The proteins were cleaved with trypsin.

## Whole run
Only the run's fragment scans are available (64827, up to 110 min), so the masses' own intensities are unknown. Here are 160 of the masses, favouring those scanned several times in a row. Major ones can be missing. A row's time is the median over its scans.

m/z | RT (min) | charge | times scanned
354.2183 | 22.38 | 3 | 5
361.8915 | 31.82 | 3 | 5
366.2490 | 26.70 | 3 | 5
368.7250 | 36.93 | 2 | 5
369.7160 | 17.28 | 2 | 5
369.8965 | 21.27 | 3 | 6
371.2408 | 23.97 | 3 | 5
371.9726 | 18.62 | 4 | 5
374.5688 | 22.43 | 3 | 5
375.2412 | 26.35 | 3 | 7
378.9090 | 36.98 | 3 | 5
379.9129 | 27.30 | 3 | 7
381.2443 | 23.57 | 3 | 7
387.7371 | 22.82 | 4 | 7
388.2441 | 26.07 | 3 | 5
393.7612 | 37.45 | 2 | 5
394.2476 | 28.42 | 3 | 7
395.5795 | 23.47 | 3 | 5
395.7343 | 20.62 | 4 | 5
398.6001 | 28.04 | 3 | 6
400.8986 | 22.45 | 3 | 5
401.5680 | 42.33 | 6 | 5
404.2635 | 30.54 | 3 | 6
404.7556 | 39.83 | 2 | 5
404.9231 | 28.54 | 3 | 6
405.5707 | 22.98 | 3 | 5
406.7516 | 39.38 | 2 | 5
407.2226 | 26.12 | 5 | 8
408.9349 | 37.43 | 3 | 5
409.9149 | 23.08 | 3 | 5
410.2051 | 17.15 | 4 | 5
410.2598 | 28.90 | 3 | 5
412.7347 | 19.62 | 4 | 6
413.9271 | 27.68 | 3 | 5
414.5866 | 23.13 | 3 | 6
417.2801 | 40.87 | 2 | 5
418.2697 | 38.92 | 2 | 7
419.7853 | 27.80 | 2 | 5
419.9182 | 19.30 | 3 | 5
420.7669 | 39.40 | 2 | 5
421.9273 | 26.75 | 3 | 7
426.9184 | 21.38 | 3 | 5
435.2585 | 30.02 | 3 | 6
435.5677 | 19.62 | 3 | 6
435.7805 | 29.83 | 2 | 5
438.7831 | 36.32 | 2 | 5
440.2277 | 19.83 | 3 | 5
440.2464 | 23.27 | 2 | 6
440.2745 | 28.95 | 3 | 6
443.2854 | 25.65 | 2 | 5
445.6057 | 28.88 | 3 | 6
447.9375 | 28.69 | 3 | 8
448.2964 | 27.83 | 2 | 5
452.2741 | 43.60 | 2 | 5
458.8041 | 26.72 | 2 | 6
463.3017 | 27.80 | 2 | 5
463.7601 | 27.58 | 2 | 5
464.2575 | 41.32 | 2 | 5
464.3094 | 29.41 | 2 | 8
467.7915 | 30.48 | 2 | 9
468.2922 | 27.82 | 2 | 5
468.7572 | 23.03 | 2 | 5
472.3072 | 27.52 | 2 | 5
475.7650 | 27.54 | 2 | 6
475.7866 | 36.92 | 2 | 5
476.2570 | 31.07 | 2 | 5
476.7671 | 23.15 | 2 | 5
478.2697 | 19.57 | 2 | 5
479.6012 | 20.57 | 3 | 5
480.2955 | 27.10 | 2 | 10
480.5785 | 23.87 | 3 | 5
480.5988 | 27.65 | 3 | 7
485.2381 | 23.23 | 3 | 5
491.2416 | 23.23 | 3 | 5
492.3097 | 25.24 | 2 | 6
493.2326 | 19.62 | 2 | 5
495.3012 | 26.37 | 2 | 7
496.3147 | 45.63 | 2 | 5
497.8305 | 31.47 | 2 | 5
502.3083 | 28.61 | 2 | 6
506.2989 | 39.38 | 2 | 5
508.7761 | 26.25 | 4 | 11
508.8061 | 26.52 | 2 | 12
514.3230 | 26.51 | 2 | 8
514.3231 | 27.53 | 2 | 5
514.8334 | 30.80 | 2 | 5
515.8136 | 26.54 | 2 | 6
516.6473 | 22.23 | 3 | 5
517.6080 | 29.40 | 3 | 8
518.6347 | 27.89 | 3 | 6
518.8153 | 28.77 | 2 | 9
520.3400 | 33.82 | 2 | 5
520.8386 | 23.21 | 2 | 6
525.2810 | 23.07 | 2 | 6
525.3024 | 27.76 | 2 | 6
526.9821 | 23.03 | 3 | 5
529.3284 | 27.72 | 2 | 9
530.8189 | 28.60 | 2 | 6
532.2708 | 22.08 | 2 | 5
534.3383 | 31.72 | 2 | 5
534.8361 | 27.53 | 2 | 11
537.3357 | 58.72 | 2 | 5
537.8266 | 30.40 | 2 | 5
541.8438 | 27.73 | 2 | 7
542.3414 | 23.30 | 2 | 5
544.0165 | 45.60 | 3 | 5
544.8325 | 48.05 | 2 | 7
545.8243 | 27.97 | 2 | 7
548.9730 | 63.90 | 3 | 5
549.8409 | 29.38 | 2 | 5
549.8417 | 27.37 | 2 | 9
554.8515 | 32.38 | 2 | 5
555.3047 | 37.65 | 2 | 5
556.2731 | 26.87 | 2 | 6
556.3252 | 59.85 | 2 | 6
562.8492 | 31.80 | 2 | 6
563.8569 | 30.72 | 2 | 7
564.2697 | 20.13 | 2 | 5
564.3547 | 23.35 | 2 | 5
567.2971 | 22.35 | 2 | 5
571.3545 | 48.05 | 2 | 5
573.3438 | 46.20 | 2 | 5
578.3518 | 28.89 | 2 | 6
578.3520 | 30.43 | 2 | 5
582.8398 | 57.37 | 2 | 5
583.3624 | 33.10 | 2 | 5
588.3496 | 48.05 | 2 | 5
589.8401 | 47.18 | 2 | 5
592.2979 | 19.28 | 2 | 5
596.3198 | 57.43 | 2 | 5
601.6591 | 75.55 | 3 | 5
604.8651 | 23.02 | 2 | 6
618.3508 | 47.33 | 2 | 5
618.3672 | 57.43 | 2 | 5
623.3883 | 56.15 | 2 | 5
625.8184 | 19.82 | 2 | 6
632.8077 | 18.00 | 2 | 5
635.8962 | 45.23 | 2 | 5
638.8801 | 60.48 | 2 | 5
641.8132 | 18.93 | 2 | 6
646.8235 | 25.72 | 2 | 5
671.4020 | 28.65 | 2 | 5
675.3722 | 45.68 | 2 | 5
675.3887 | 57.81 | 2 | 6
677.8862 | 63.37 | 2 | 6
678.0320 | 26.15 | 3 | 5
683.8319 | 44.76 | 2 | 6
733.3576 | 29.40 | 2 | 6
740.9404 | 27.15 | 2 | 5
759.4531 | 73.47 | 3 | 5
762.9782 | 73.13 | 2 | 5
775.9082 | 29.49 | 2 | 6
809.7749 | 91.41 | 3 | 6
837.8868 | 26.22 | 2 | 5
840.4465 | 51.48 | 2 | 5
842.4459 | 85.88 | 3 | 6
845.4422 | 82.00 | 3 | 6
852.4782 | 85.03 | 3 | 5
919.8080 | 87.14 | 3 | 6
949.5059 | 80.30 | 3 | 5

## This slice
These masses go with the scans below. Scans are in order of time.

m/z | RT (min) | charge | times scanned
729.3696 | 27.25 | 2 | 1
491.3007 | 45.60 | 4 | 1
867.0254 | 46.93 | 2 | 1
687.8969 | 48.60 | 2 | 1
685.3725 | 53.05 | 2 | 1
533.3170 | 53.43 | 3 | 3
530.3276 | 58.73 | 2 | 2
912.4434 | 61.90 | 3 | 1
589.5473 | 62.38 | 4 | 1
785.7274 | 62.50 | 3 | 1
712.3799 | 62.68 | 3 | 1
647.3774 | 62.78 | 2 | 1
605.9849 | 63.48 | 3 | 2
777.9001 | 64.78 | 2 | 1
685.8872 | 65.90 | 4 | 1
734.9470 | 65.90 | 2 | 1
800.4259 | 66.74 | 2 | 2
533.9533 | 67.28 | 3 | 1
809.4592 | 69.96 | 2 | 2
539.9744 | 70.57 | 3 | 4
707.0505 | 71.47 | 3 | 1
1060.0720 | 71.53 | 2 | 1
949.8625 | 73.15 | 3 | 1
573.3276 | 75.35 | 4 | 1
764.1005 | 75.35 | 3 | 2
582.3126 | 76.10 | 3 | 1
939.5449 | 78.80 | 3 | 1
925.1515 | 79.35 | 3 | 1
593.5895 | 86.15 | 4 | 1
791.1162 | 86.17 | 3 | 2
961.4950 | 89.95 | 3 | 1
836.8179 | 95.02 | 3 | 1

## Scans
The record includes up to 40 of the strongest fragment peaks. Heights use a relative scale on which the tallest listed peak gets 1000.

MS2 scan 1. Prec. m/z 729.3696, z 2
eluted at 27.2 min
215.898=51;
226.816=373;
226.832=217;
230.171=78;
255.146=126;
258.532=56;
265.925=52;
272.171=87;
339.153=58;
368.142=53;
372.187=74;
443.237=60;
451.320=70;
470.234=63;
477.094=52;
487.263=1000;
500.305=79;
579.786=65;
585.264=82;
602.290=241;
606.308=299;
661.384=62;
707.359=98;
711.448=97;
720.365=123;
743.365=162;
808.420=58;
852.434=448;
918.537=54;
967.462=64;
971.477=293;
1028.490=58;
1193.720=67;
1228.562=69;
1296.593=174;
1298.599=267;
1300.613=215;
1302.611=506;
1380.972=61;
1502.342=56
Interpretation: [TMTpro]-GEDHIN[Deamidated]NTPR
Confidence: high, 99%
Competing matches: none found
Annotated peaks:
255.146	y2-NH3+
272.171	y2+
470.234	y4-NH3+
487.263	y4+
585.264	y5-NH3+
602.290	y5+
606.308	b3+
720.365	prec-H2O++
743.365	b4+
852.434	y7+
967.462	y8+
971.477	b6+

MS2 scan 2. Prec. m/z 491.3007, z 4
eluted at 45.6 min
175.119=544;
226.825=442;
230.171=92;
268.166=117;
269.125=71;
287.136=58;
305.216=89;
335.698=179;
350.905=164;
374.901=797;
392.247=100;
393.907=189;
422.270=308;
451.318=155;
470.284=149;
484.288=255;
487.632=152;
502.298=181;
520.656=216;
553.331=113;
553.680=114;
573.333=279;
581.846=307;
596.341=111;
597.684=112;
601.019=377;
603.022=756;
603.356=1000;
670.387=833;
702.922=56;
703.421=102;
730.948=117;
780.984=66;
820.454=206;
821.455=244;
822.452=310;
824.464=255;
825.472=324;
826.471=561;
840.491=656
Interpretation: [TMTpro]-RNK[TMTpro]DGIPAVVER
Confidence: high, 99%
Competing matches: none found
Annotated peaks:
175.119	y1+
268.166	int(GIP)
287.136	y2-NH3+
305.216	tag ion
335.698	y6++
374.901	b4+++
393.907	b5+++
484.288	y4-H2O+
487.632	b8+++
502.298	y4+
520.656	b9+++
553.331	b4-NH3++
553.680	b10+++
573.333	y5+
581.846	b5-NH3++
670.387	y6+
730.948	b8++
840.491	y8+

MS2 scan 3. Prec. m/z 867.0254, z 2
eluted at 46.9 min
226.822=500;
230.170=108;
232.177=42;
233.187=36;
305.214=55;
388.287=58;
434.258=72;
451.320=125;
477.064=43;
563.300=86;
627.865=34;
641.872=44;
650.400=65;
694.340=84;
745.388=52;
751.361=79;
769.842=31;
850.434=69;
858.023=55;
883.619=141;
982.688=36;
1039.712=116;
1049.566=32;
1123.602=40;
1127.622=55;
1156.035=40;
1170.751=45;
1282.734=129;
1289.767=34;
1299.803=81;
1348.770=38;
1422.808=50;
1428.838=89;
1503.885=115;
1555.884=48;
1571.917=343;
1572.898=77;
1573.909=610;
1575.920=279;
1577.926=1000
Interpretation: [TMTpro]-EEMGVK[TMTpro]K[TMTpro]
Confidence: high, 99%
Competing matches: none found
Annotated peaks:
305.214	tag ion
434.258	b1+
451.320	y1+
563.300	b2+
641.872	b6++
650.400	y6++
694.340	b3+
751.361	b4+
850.434	b5+
858.023	prec-H2O++
883.619	y2+
982.688	y3+
1039.712	y4+
1170.751	y5+
1282.734	b6+
1299.803	y6+

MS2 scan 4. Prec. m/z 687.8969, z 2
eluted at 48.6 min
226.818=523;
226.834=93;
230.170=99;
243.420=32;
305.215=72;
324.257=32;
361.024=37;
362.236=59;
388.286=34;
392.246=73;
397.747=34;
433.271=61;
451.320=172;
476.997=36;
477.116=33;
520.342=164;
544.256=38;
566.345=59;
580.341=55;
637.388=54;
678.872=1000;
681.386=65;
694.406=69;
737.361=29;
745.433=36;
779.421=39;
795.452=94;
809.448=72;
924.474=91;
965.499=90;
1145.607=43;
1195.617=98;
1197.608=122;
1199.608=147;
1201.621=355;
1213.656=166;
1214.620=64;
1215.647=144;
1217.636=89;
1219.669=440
Interpretation: [TMTpro]-GAFTGADK[TMTpro]
Confidence: high, 99%
Competing matches: none found
Annotated peaks:
305.215	tag ion
362.236	b1+
433.271	b2+
451.320	y1+
566.345	y2+
580.341	b3+
637.388	y3+
681.386	b4+
694.406	y4+
795.452	y5+
809.448	b6+
924.474	b7+

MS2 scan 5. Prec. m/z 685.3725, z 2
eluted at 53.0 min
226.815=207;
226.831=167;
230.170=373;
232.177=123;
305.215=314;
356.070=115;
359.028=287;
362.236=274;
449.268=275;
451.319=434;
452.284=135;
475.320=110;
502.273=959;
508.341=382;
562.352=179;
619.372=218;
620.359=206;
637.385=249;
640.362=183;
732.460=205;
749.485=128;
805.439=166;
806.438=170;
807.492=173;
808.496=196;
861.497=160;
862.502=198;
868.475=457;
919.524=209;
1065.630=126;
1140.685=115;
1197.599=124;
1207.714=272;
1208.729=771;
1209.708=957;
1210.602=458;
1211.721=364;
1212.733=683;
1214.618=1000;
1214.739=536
Interpretation: [TMTpro]-FTSLDQAQR
Confidence: fairly high, 90%
Competing matches: none found
Annotated peaks:
305.215	tag ion
452.284	b1+
502.273	y4+
640.362	b3+
868.475	b5+

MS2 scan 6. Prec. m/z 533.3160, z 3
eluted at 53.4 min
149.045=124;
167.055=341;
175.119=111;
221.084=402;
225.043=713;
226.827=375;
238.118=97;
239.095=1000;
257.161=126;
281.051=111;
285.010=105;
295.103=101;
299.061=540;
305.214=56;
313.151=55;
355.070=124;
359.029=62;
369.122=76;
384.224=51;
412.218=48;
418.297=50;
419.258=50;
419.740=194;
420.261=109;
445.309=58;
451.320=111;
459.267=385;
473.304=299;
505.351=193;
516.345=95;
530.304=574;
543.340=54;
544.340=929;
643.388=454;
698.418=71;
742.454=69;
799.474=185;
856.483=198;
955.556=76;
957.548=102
Interpretation: [TMTpro]-PAAPGTGVIAGGAVR
Confidence: high, 99%
Competing matches: none found
Annotated peaks:
175.119	y1+
257.161	y2-NH3+
305.214	tag ion
313.151	int(PGTG)
412.218	int(PGTGV)
445.309	a2+
459.267	y5+
473.304	b2+
516.345	a3+
530.304	y6+
544.340	b3+
643.388	y7+
698.418	b5+
742.454	y8+
799.474	prec++
856.483	b7+
955.556	b8+
957.548	y11+

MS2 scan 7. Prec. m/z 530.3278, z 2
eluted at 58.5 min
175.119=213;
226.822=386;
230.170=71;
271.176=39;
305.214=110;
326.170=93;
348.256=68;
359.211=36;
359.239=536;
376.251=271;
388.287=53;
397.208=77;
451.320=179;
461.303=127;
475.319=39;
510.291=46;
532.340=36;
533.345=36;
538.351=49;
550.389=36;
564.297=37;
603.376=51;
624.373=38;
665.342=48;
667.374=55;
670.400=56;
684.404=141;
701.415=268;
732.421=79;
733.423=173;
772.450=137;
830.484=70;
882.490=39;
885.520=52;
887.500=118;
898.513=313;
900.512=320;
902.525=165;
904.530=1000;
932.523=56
Interpretation: [TMTpro]-APLDALR
Confidence: fairly high, 85%
Competing matches: none found
Annotated peaks:
175.119	y1+
271.176	y2-NH3+
305.214	tag ion
326.170	int(PLD)
348.256	a1+
359.239	y3+
376.251	b1+
397.208	int(PLDA)
510.291	int(PLDAL)
667.374	y6-NH3+
684.404	y6+
701.415	b4+
772.450	b5+

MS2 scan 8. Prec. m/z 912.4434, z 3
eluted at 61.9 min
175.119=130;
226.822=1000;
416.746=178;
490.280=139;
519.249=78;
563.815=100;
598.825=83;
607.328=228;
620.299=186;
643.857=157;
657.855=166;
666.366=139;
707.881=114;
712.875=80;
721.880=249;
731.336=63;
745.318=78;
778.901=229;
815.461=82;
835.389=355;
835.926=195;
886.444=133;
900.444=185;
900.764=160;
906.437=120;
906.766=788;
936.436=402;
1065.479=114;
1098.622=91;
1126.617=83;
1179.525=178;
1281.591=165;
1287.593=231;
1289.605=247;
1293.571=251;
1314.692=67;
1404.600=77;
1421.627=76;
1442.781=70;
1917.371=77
Interpretation: [TMTpro]-RLEEFFSTQNNETSQTSQER
Confidence: high, 99%
Competing matches: none found
Annotated peaks:
175.119	y1+
416.746	b4++
490.280	b5++
519.249	y4+
563.815	b6++
598.825	b7-NH3++
607.328	b7++
620.299	y5+
657.855	b8++
712.875	b9-H2O++
721.880	b9++
731.336	y6-NH3+
778.901	b10++
815.461	b4-NH3+
835.389	y7+
835.926	b11++
900.444	b12++
906.437	prec-H2O+++
906.766	prec-NH3+++
936.436	y8+
1065.479	y9+
1098.622	a6+
1126.617	b6+
1179.525	y10+
1293.571	y11+
1314.692	b8+
1404.600	y12-NH3+
1421.627	y12+

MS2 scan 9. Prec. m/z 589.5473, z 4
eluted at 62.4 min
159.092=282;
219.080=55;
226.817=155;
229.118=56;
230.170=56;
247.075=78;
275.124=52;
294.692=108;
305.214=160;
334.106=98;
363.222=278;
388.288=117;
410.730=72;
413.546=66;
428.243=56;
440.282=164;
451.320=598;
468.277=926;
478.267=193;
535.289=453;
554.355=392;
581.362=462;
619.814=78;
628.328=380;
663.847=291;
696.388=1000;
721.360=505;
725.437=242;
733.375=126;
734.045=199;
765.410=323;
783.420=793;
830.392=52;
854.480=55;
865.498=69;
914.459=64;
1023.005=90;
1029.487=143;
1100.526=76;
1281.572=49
Interpretation: [TMTpro]-YLDSMDAWNTEHHK[TMTpro]
Confidence: high, 99%
Competing matches: none found
Annotated peaks:
159.092	imm(W)
219.080	int(SM)
229.118	int(LD)
247.075	int(MD)
275.124	int(HH)
294.692	y2++
305.214	tag ion
334.106	int(DSM)
363.222	y3++
440.282	a1+
451.320	y1+
468.277	b1+
478.267	y5++
535.289	y6++
581.362	b2+
619.814	y7-NH3++
628.328	y7++
663.847	y8++
696.388	b3+
721.360	y9++
725.437	y3+
765.410	b4-H2O+
783.420	b4+
830.392	y11++
854.480	y4+
914.459	b5+
1029.487	b6+
1100.526	b7+

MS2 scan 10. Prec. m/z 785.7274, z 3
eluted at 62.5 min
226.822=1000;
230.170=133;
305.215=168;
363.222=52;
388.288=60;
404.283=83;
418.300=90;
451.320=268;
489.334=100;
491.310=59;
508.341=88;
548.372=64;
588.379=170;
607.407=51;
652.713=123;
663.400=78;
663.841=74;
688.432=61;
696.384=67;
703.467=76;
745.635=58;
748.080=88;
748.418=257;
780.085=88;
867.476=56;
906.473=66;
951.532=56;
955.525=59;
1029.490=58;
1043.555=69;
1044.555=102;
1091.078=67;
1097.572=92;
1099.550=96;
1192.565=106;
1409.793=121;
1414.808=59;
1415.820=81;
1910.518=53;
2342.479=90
Same neutral mass as scan 9, at another charge and at about the same time. Shared peaks include that scan's b3+, b6+, y1+, y3++ and y8++.
Interpretation: [TMTpro]-YLDSMDAWNTEHHK[TMTpro]
Confidence: fairly high, 90%
Competing matches: none found
Annotated peaks:
305.215	tag ion
363.222	y3++
451.320	y1+
588.379	y2+
663.841	y8++
696.384	b3+
955.525	y5+
1029.490	b6+

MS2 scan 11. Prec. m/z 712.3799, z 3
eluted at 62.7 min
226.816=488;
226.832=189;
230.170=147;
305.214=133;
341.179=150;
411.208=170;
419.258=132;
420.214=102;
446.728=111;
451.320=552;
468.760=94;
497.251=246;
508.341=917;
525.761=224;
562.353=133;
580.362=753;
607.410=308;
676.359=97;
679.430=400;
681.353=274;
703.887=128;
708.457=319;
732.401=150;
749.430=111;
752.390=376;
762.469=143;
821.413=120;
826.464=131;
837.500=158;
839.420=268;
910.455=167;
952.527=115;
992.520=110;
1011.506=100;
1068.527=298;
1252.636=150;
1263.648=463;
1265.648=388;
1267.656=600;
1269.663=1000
Interpretation: [TMTpro]-NFDASATGLQM[Oxidation]VEK[TMTpro]
Confidence: high, 99%
Competing matches: none found
Annotated peaks:
305.214	tag ion
419.258	b1+
451.320	y1+
468.760	y5-H2O++
562.353	y2-H2O+
580.362	y2+
679.430	y3+
681.353	b3+
752.390	b4+
762.469	y4-CH4SO+
821.413	b5-H2O+
826.464	y4+
839.420	b5+
910.455	b6+
1011.506	b7+
1068.527	b8+

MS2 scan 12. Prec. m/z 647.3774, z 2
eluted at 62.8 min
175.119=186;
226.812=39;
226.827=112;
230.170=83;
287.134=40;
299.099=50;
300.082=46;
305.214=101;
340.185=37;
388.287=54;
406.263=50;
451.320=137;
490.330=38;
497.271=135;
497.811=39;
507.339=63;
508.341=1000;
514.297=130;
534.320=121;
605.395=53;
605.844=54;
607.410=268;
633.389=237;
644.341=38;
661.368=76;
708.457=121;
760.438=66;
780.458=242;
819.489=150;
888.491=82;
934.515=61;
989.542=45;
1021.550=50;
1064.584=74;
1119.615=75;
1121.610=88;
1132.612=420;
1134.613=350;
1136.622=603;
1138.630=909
Interpretation: [TMTpro]-TQVFPLER
Confidence: high, 99%
Competing matches: none found
Annotated peaks:
175.119	y1+
287.134	y2-NH3+
305.214	tag ion
340.185	int(PLE)
406.263	b1+
497.271	y4-NH3+
514.297	y4+
534.320	b2+
605.395	a3+
633.389	b3+
644.341	y5-NH3+
661.368	y5+
760.438	y6+
780.458	b4+
888.491	y7+

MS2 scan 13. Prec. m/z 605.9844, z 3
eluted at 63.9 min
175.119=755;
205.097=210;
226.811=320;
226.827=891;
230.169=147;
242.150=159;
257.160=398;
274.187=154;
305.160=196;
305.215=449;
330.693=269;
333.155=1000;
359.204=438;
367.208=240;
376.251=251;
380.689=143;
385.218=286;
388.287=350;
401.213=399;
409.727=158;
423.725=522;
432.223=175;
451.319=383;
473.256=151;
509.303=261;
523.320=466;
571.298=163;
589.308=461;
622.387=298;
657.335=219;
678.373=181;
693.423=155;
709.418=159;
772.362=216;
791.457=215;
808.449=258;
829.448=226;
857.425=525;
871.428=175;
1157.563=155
Interpretation: [TMTpro]-AFHGEVVDYATFR
Confidence: high, 99%
Competing matches: none found
Annotated peaks:
175.119	y1+
305.160	y2-NH3+
305.215	tag ion
330.693	b3++
359.204	b4++
376.251	b1+
423.725	b5++
473.256	b6++
523.320	b2+
571.298	b8-H2O++
657.335	y5+
772.362	y6+
871.428	y7+

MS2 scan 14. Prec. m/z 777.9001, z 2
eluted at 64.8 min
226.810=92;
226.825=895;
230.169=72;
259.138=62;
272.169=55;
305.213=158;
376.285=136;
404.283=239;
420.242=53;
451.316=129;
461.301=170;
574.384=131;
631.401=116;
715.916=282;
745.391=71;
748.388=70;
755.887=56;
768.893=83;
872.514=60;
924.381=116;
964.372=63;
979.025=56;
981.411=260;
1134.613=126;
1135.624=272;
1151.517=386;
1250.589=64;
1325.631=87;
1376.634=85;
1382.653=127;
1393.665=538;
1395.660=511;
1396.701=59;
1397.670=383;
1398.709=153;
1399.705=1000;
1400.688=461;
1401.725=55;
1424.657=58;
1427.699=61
Interpretation: no peptide assigned

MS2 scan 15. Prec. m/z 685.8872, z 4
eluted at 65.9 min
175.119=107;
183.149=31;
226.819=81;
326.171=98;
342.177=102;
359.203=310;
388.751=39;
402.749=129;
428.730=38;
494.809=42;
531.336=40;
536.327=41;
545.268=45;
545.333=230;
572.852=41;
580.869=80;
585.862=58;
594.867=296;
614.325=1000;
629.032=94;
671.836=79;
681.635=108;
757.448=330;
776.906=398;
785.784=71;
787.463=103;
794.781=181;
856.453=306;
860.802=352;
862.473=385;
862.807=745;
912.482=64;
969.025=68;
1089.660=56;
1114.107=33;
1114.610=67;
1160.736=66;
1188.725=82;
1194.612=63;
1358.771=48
Interpretation: [TMTpro]-TRLEIATVPLDSGARPTLGEPSR
Confidence: high, 99%
Competing matches: none found
Annotated peaks:
175.119	y1+
326.171	int(PLD)
342.177	y3-NH3+
359.203	y3+
402.749	b4++
428.730	y8++
494.809	b6++
536.327	b7-H2O++
545.268	y5+
545.333	b7++
585.862	b8-H2O++
594.867	b8++
614.325	y12++
629.032	b15+++
671.836	y13++
681.635	prec-NH3++++
757.448	b11++
776.906	y15++
787.463	b4-NH3+
794.781	b20+++
856.453	y8+
912.482	y18++
969.025	y19++
1089.660	b7+
1160.736	a8+
1188.725	b8+

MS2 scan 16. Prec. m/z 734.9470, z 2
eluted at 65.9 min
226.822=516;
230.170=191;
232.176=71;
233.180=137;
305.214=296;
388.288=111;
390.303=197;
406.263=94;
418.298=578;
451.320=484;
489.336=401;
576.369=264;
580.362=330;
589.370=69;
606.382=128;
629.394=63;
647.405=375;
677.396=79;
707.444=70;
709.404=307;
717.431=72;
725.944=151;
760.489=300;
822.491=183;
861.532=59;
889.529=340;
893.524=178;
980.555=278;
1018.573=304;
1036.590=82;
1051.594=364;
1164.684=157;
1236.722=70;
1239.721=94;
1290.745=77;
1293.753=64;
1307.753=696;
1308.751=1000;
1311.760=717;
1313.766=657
Interpretation: [TMTpro]-LASALEEK[TMTpro]
Confidence: high, 99%
Competing matches: none found
Annotated peaks:
305.214	tag ion
390.303	a1+
418.298	b1+
451.320	y1+
489.336	b2+
576.369	b3+
580.362	y2+
629.394	b4-H2O+
647.405	b4+
709.404	y3+
725.944	prec-H2O++
760.489	b5+
822.491	y4+
861.532	a6+
889.529	b6+
893.524	y5+
980.555	y6+
1018.573	b7+
1051.594	y7+

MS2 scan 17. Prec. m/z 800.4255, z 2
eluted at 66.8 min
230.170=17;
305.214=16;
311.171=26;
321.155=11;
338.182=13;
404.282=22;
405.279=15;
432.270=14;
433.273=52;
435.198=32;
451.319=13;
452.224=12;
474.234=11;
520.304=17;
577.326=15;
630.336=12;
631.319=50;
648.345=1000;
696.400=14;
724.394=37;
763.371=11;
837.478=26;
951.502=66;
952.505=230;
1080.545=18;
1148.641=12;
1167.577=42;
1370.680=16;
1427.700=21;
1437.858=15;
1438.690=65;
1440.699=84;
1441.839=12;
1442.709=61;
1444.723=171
Interpretation: [TMTpro]-QSGFLDPVNYR
Confidence: high, 99%
Competing matches: none found
Annotated peaks:
305.214	tag ion
311.171	int(PVN)
321.155	y2-NH3+
338.182	y2+
405.279	a1+
433.273	b1+
435.198	y3-NH3+
452.224	y3+
474.234	int(PVNY)
520.304	b2+
577.326	b3+
631.319	y5-NH3+
648.345	y5+
696.400	a4+
724.394	b4+
763.371	y6+
837.478	b5+
952.505	b6+
1080.545	y9+
1167.577	y10+

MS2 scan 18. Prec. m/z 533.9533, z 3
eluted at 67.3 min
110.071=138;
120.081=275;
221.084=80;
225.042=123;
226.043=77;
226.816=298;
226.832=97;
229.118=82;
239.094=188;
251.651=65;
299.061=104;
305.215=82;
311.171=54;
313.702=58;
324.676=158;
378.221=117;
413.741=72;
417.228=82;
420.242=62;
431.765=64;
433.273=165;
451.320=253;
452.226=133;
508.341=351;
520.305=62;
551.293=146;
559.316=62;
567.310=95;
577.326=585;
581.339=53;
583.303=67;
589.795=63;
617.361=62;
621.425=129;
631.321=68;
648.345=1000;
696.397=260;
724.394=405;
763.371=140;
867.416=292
The same neutral mass as scan 17, at another charge. Shared peaks include that scan's b1+, b2+, b3+, b4+, y3+, y5+ and y6+.
Interpretation: [TMTpro]-QSGFLDPVNYR
Confidence: high, 99%
Competing matches: none found
Annotated peaks:
120.081	imm(F)
229.118	int(LD)
305.215	tag ion
311.171	int(PVN)
324.676	y5++
433.273	b1+
452.226	y3+
520.305	b2+
551.293	y4+
559.316	b3-H2O+
577.326	b3+
631.321	y5-NH3+
648.345	y5+
696.397	a4+
724.394	b4+
763.371	y6+

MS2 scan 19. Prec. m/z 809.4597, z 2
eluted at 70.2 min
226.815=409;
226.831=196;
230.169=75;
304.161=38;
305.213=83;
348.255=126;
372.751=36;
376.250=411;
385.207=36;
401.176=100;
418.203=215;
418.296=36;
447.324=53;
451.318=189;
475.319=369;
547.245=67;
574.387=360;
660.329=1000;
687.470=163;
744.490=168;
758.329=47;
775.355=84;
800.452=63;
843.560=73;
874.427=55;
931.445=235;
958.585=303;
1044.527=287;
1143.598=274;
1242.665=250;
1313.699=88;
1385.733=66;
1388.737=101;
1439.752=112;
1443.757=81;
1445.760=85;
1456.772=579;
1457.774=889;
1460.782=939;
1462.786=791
Interpretation: [TMTpro]-AVVLGVDIENER
Confidence: high, 99%
Competing matches: none found
Annotated peaks:
304.161	y2+
305.213	tag ion
348.255	a1+
376.250	b1+
385.207	int(LGVD)
401.176	y3-NH3+
418.203	y3+
447.324	a2+
475.319	b2+
547.245	y4+
574.387	b3+
660.329	y5+
687.470	b4+
744.490	b5+
758.329	y6-NH3+
775.355	y6+
800.452	prec-H2O++
843.560	b6+
874.427	y7+
931.445	y8+
958.585	b7+
1044.527	y9+
1143.598	y10+
1242.665	y11+

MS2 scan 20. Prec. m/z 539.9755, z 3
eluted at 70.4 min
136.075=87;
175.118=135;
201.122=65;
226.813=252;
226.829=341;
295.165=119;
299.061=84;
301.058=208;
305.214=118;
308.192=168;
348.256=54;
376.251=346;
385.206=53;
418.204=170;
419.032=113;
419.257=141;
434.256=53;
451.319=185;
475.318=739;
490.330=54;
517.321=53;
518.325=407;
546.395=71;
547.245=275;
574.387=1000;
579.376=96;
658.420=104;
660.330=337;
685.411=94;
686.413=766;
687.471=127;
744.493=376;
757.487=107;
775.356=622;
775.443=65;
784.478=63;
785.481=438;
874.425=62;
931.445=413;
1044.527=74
The same neutral mass as scan 19, in a different charge state and at about the same time. Recurring here: scan 19's b5+, y3+, y4+, y5+, y6+, y7+, y8+ and y9+.
Interpretation: [TMTpro]-AVVLGVDIENER
Confidence: high, 99%
Competing matches: none found
Annotated peaks:
175.118	y1+
305.214	tag ion
348.256	a1+
376.251	b1+
385.206	int(LGVD)
418.204	y3+
475.318	b2+
546.395	a3+
547.245	y4+
574.387	b3+
660.330	y5+
687.471	b4+
744.493	b5+
775.356	y6+
874.425	y7+
931.445	y8+
1044.527	y9+

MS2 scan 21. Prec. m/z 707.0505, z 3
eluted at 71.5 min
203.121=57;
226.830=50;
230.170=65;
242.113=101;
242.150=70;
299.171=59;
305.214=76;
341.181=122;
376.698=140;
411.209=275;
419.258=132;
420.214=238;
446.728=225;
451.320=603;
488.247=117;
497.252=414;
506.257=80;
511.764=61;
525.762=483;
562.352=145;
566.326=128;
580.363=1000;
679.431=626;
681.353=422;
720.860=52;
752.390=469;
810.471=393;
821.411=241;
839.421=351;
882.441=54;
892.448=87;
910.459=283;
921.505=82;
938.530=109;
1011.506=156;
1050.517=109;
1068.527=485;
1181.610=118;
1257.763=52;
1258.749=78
Compared with scan 11, this peptide measures about 15.99 Da lighter. Recurring here: that scan's b4+, b5+, b6+, b7+, b8+, y1+, y2+ and y3+. Shifted by that mass: scan 11's y4+ to 810.471.
Interpretation: [TMTpro]-NFDASATGLQMVEK[TMTpro]
Confidence: high, 99%
Competing matches: none found
Annotated peaks:
242.150	int(LQ)
299.171	int(GLQ)
305.214	tag ion
419.258	b1+
451.320	y1+
562.352	y2-H2O+
566.326	b2+
580.363	y2+
679.431	y3+
681.353	b3+
752.390	b4+
810.471	y4+
821.411	b5-H2O+
839.421	b5+
892.448	b6-H2O+
910.459	b6+
921.505	y5-NH3+
938.530	y5+
1011.506	b7+
1050.517	b8-H2O+
1068.527	b8+
1181.610	b9+

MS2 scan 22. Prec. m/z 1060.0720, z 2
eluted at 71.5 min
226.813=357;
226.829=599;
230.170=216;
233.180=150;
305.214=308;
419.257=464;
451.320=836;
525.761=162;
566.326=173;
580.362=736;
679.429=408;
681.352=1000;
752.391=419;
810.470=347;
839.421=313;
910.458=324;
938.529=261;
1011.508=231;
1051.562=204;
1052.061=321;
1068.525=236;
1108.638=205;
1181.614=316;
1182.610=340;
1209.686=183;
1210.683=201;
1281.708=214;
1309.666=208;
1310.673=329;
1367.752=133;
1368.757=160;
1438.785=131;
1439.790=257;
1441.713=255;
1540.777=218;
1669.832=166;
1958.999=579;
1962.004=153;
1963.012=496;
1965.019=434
Same neutral mass as scan 21, at another charge and at about the same time. The peaks in common include scan 21's b7+, b8+, b9+, y1+, y2+, y3+, y4+ and y5+.
Interpretation: [TMTpro]-NFDASATGLQMVEK[TMTpro]
Confidence: high, 99%
Competing matches: none found
Annotated peaks:
305.214	tag ion
419.257	b1+
451.320	y1+
566.326	b2+
580.362	y2+
679.429	y3+
681.352	b3+
752.391	b4+
810.470	y4+
839.421	b5+
910.458	b6+
938.529	y5+
1011.508	b7+
1051.562	prec-NH3++
1052.061	prec-NH3++ M+1
1068.525	b8+
1108.638	y7+
1181.614	b9+
1182.610	b9+ M+1
1209.686	y8+
1210.683	y8+ M+1
1309.666	b10+
1310.673	b10+ M+1
1367.752	y10+
1368.757	y10+ M+1
1438.785	y11+

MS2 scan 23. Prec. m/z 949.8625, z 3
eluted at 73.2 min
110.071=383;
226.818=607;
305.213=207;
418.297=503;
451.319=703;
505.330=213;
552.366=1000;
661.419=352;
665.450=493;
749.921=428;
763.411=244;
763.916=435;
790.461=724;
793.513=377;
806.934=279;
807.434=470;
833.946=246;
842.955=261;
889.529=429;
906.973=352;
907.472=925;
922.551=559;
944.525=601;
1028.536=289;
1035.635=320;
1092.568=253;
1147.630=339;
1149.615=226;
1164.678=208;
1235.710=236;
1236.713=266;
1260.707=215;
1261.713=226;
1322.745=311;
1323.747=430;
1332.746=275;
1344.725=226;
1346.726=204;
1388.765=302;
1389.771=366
Interpretation: [TMTpro]-LSGVEVSGNLAGHSAEIEQLTK[TMTpro]
Confidence: high, 99%
Competing matches: none found
Annotated peaks:
110.071	imm(H)
305.213	tag ion
418.297	b1+
451.319	y1+
505.330	b2+
552.366	y2+
661.419	b4+
665.450	y3+
763.411	b13++
763.916	b13++ M+1
790.461	b5+
793.513	y4+
806.934	b14++
807.434	b14++ M+1
833.946	b15-NH3++
889.529	b6+
906.973	b16++
922.551	y5+
1035.635	y6+
1147.630	b9+
1164.678	y7+
1235.710	y8+
1236.713	y8+ M+1
1260.707	b10+
1261.713	b10+ M+1
1322.745	y9+
1323.747	y9+ M+1
1388.765	b12+
1389.771	b12+ M+1

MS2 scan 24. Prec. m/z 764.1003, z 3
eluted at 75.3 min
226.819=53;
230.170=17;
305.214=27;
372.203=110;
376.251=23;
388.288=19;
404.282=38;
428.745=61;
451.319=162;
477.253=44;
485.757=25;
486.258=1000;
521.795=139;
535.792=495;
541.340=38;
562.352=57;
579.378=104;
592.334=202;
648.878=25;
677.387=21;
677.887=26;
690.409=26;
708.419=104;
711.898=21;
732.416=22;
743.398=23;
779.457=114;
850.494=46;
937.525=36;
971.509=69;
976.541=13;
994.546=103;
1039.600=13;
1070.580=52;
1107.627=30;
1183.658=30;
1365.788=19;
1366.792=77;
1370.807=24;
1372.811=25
Interpretation: [TMTpro]-VHSDLDVLLGSAAEQK[TMTpro]
Confidence: high, 99%
Competing matches: none found
Annotated peaks:
305.214	tag ion
372.203	b4++
404.282	b1+
428.745	b5++
451.319	y1+
477.253	b6-H2O++
486.258	b6++
535.792	b7++
541.340	b2+
562.352	y2-NH3+
579.378	y2+
592.334	b8++
648.878	b9++
677.387	b10++
677.887	b10++ M+1
690.409	y3-H2O+
708.419	y3+
711.898	b11-H2O++
743.398	b4+
779.457	y4+
850.494	y5+
937.525	y6+
971.509	b6+
976.541	y7-H2O+
994.546	y7+
1070.580	b7+
1107.627	y8+
1183.658	b8+

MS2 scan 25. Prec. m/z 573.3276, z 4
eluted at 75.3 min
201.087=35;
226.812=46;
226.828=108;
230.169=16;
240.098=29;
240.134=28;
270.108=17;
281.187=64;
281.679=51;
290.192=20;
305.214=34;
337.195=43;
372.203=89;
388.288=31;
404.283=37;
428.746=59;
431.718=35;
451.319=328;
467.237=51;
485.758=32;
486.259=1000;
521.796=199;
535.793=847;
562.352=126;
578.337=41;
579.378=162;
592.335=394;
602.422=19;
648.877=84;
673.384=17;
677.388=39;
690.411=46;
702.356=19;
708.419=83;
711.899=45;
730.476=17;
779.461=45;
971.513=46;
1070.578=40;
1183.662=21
The same neutral mass as scan 24, at another charge and at about the same time. The peaks in common include scan 24's b8+, b8++, b9++, b10++, y1+, y2+, y3+ and y4+.
Interpretation: [TMTpro]-VHSDLDVLLGSAAEQK[TMTpro]
Confidence: high, 99%
Competing matches: none found
Annotated peaks:
201.087	int(AE)
281.679	y2-NH3++
290.192	y2++
305.214	tag ion
372.203	b4++
404.283	b1+
428.746	b5++
451.319	y1+
486.259	b6++
535.793	b7++
562.352	y2-NH3+
579.378	y2+
592.335	b8++
648.877	b9++
677.388	b10++
690.411	y3-H2O+
708.419	y3+
711.899	b11-H2O++
779.461	y4+
971.513	b6+
1070.578	b7+
1183.662	b8+

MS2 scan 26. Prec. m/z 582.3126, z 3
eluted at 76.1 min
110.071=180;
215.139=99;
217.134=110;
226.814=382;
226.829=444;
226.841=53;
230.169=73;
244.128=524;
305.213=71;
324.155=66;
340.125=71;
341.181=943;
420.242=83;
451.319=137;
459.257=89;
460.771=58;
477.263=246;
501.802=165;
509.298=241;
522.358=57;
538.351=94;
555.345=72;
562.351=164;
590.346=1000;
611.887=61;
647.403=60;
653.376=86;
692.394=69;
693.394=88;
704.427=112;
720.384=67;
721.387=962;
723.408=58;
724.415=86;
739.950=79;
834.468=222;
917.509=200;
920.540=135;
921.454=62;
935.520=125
Interpretation: [TMTpro]-DGLMLTLQNNPPQ
Confidence: high, 99%
Competing matches: none found
Annotated peaks:
215.139	int(LT)
244.128	y2+
305.213	tag ion
324.155	y3-NH3+
341.181	y3+
420.242	b1+
459.257	b2-H2O+
477.263	b2+
562.351	a3+
590.346	b3+
693.394	a4+
721.387	b4+
834.468	b5+
917.509	b6-H2O+
935.520	b6+

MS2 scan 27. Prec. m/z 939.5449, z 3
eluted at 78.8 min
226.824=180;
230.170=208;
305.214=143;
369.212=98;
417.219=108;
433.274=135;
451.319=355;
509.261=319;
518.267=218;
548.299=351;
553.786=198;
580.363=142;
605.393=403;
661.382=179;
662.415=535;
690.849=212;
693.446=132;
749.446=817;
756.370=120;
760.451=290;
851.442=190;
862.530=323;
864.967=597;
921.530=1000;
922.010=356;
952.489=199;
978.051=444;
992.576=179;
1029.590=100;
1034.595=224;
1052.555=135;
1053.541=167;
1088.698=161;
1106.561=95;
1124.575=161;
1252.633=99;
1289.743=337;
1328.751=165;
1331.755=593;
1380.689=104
Interpretation: [TMTpro]-QDLVYEK[TMTpro]EDLLISGPGK[TMTpro]
Confidence: high, 99%
Competing matches: none found
Annotated peaks:
305.214	tag ion
433.274	b1+
451.319	y1+
548.299	b2+
605.393	y3+
661.382	b3+
662.415	y4+
749.446	y5+
760.451	b4+
862.530	y6+
864.967	b9++
978.051	b11++
1034.595	b12++
1052.555	b6+
1088.698	y8+

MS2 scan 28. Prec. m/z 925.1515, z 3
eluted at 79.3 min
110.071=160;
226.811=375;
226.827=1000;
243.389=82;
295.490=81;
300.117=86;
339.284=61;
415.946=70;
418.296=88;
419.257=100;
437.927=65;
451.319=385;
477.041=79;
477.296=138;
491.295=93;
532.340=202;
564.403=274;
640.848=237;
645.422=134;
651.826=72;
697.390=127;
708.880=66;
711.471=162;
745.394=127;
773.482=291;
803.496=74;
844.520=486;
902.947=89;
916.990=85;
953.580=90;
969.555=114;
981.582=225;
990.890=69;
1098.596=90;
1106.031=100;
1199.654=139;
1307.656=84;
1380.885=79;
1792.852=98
Interpretation: [TMTpro]-NLLQAHPSDYMTEEEFLK[TMTpro]
Confidence: high, 99%
Competing matches: none found
Annotated peaks:
110.071	imm(H)
300.117	int(PSD)
419.257	b1+
451.319	y1+
491.295	b6++
532.340	b2+
564.403	y2+
640.848	b9++
645.422	b3+
711.471	y3+
773.482	b4+
844.520	b5+
902.947	b13++
953.580	a6+
969.555	y5+
981.582	b6+
1098.596	y6+
1199.654	y7+
1792.852	y12+

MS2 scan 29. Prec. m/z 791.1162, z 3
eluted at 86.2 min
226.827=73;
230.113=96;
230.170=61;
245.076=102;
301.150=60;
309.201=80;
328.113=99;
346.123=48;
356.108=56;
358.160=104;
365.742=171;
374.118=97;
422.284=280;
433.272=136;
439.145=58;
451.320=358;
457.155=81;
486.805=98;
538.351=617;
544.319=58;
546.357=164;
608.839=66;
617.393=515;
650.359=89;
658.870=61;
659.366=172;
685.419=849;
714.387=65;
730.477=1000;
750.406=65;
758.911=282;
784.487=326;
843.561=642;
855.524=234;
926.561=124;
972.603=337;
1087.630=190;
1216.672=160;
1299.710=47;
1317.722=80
Interpretation: [TMTpro]-QLALIEDETQAAVFSK[TMTpro]
Confidence: high, 99%
Competing matches: none found
Annotated peaks:
230.113	int(TQ)
245.076	int(ED)
301.150	int(TQA)
328.113	int(DET-H2O)
346.123	int(DET)
356.108	int(EDE-H2O)
358.160	int(IED)
374.118	int(EDE)
433.272	b1+
451.320	y1+
538.351	y2+
546.357	b2+
617.393	b3+
685.419	y3+
730.477	b4+
784.487	y4+
843.561	b5+
855.524	y5+
926.561	y6+
972.603	b6+
1087.630	b7+
1216.672	b8+
1299.710	b9-H2O+
1317.722	b9+

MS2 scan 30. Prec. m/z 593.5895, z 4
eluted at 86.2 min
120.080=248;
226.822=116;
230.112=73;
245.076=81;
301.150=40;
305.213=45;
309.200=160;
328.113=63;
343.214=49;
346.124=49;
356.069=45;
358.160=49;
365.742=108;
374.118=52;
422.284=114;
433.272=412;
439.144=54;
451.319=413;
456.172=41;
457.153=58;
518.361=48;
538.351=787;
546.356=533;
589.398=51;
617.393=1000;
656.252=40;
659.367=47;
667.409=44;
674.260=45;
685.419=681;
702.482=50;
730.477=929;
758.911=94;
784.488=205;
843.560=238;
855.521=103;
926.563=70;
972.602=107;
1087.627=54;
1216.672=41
The same neutral mass as scan 29, in a different charge state and at about the same time. Recurring here: scan 29's b7+, b8+, y1+, y2+, y3+, y4+, y5+ and y6+.
Interpretation: [TMTpro]-QLALIEDETQAAVFSK[TMTpro]
Confidence: high, 99%
Competing matches: none found
Annotated peaks:
120.080	imm(F)
230.112	int(TQ)
245.076	int(ED)
301.150	int(TQA)
305.213	tag ion
328.113	int(DET-H2O)
343.214	y3++
346.124	int(DET)
358.160	int(IED)
374.118	int(EDE)
433.272	b1+
451.319	y1+
518.361	a2+
538.351	y2+
546.356	b2+
589.398	a3+
617.393	b3+
667.409	y3-H2O+
685.419	y3+
702.482	a4+
730.477	b4+
784.488	y4+
843.560	b5+
855.521	y5+
926.563	y6+
972.602	b6+
1087.627	b7+
1216.672	b8+

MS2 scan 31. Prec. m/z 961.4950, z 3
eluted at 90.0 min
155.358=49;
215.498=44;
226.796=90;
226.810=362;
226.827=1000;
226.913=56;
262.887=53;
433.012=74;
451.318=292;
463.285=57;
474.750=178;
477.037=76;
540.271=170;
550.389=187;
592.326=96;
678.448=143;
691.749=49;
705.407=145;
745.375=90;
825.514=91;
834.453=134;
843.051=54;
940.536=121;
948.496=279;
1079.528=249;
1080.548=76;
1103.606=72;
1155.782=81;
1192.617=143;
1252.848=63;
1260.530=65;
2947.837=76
Interpretation: [TMTpro]-TGELENMLSQVSDAYDFQVK[TMTpro]
Confidence: high, 99%
Competing matches: none found
Annotated peaks:
451.318	y1+
463.285	b2+
550.389	y2+
592.326	b3+
678.448	y3+
705.407	b4+
825.514	y4+
834.453	b5+
940.536	y5+
948.496	b6+
1079.528	b7+
1103.606	y6+
1192.617	b8+

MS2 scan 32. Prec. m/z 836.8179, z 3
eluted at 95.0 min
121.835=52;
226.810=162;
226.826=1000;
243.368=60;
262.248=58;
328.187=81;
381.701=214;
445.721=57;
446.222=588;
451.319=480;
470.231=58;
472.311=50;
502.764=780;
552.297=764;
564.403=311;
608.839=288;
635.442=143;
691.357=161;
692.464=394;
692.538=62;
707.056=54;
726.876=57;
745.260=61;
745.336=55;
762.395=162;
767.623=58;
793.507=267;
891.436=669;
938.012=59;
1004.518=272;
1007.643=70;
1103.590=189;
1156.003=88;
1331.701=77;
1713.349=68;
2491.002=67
Interpretation: [TMTpro]-GAEEAELVIDVATLTGAIK[TMTpro]
Confidence: high, 99%
Competing matches: none found
Annotated peaks:
328.187	int(VID)
451.319	y1+
564.403	y2+
635.442	y3+
691.357	b4+
692.464	y4+
762.395	b5+
793.507	y5+
891.436	b6+
1004.518	b7+
1007.643	y7+
1103.590	b8+
1331.701	b10+

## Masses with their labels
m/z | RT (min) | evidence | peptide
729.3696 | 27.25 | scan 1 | [TMTpro]-GEDHIN[Deamidated]NTPR
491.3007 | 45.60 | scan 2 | [TMTpro]-RNK[TMTpro]DGIPAVVER
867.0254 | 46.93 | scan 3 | [TMTpro]-EEMGVK[TMTpro]K[TMTpro]
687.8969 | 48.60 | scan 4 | [TMTpro]-GAFTGADK[TMTpro]
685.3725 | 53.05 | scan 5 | [TMTpro]-FTSLDQAQR
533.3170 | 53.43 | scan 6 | [TMTpro]-PAAPGTGVIAGGAVR
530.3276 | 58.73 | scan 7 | [TMTpro]-APLDALR
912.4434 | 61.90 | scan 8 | [TMTpro]-RLEEFFSTQNNETSQTSQER
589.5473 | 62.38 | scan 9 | [TMTpro]-YLDSMDAWNTEHHK[TMTpro]
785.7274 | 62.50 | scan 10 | [TMTpro]-YLDSMDAWNTEHHK[TMTpro]
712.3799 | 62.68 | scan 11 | [TMTpro]-NFDASATGLQM[Oxidation]VEK[TMTpro]
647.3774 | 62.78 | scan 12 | [TMTpro]-TQVFPLER
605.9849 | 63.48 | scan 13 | [TMTpro]-AFHGEVVDYATFR
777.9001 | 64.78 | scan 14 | not assigned
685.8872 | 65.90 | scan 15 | [TMTpro]-TRLEIATVPLDSGARPTLGEPSR
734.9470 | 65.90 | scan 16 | [TMTpro]-LASALEEK[TMTpro]
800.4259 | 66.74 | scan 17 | [TMTpro]-QSGFLDPVNYR
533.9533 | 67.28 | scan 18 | [TMTpro]-QSGFLDPVNYR
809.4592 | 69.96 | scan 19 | [TMTpro]-AVVLGVDIENER
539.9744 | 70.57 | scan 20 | [TMTpro]-AVVLGVDIENER
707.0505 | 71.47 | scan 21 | [TMTpro]-NFDASATGLQMVEK[TMTpro]
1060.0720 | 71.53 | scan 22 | [TMTpro]-NFDASATGLQMVEK[TMTpro]
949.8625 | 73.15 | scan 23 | [TMTpro]-LSGVEVSGNLAGHSAEIEQLTK[TMTpro]
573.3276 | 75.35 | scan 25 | [TMTpro]-VHSDLDVLLGSAAEQK[TMTpro]
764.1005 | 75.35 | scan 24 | [TMTpro]-VHSDLDVLLGSAAEQK[TMTpro]
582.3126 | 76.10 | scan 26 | [TMTpro]-DGLMLTLQNNPPQ
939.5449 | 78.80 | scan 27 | [TMTpro]-QDLVYEK[TMTpro]EDLLISGPGK[TMTpro]
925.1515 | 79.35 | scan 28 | [TMTpro]-NLLQAHPSDYMTEEEFLK[TMTpro]
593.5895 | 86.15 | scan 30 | [TMTpro]-QLALIEDETQAAVFSK[TMTpro]
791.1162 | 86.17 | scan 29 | [TMTpro]-QLALIEDETQAAVFSK[TMTpro]
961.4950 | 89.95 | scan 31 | [TMTpro]-TGELENMLSQVSDAYDFQVK[TMTpro]
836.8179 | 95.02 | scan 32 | [TMTpro]-GAEEAELVIDVATLTGAIK[TMTpro]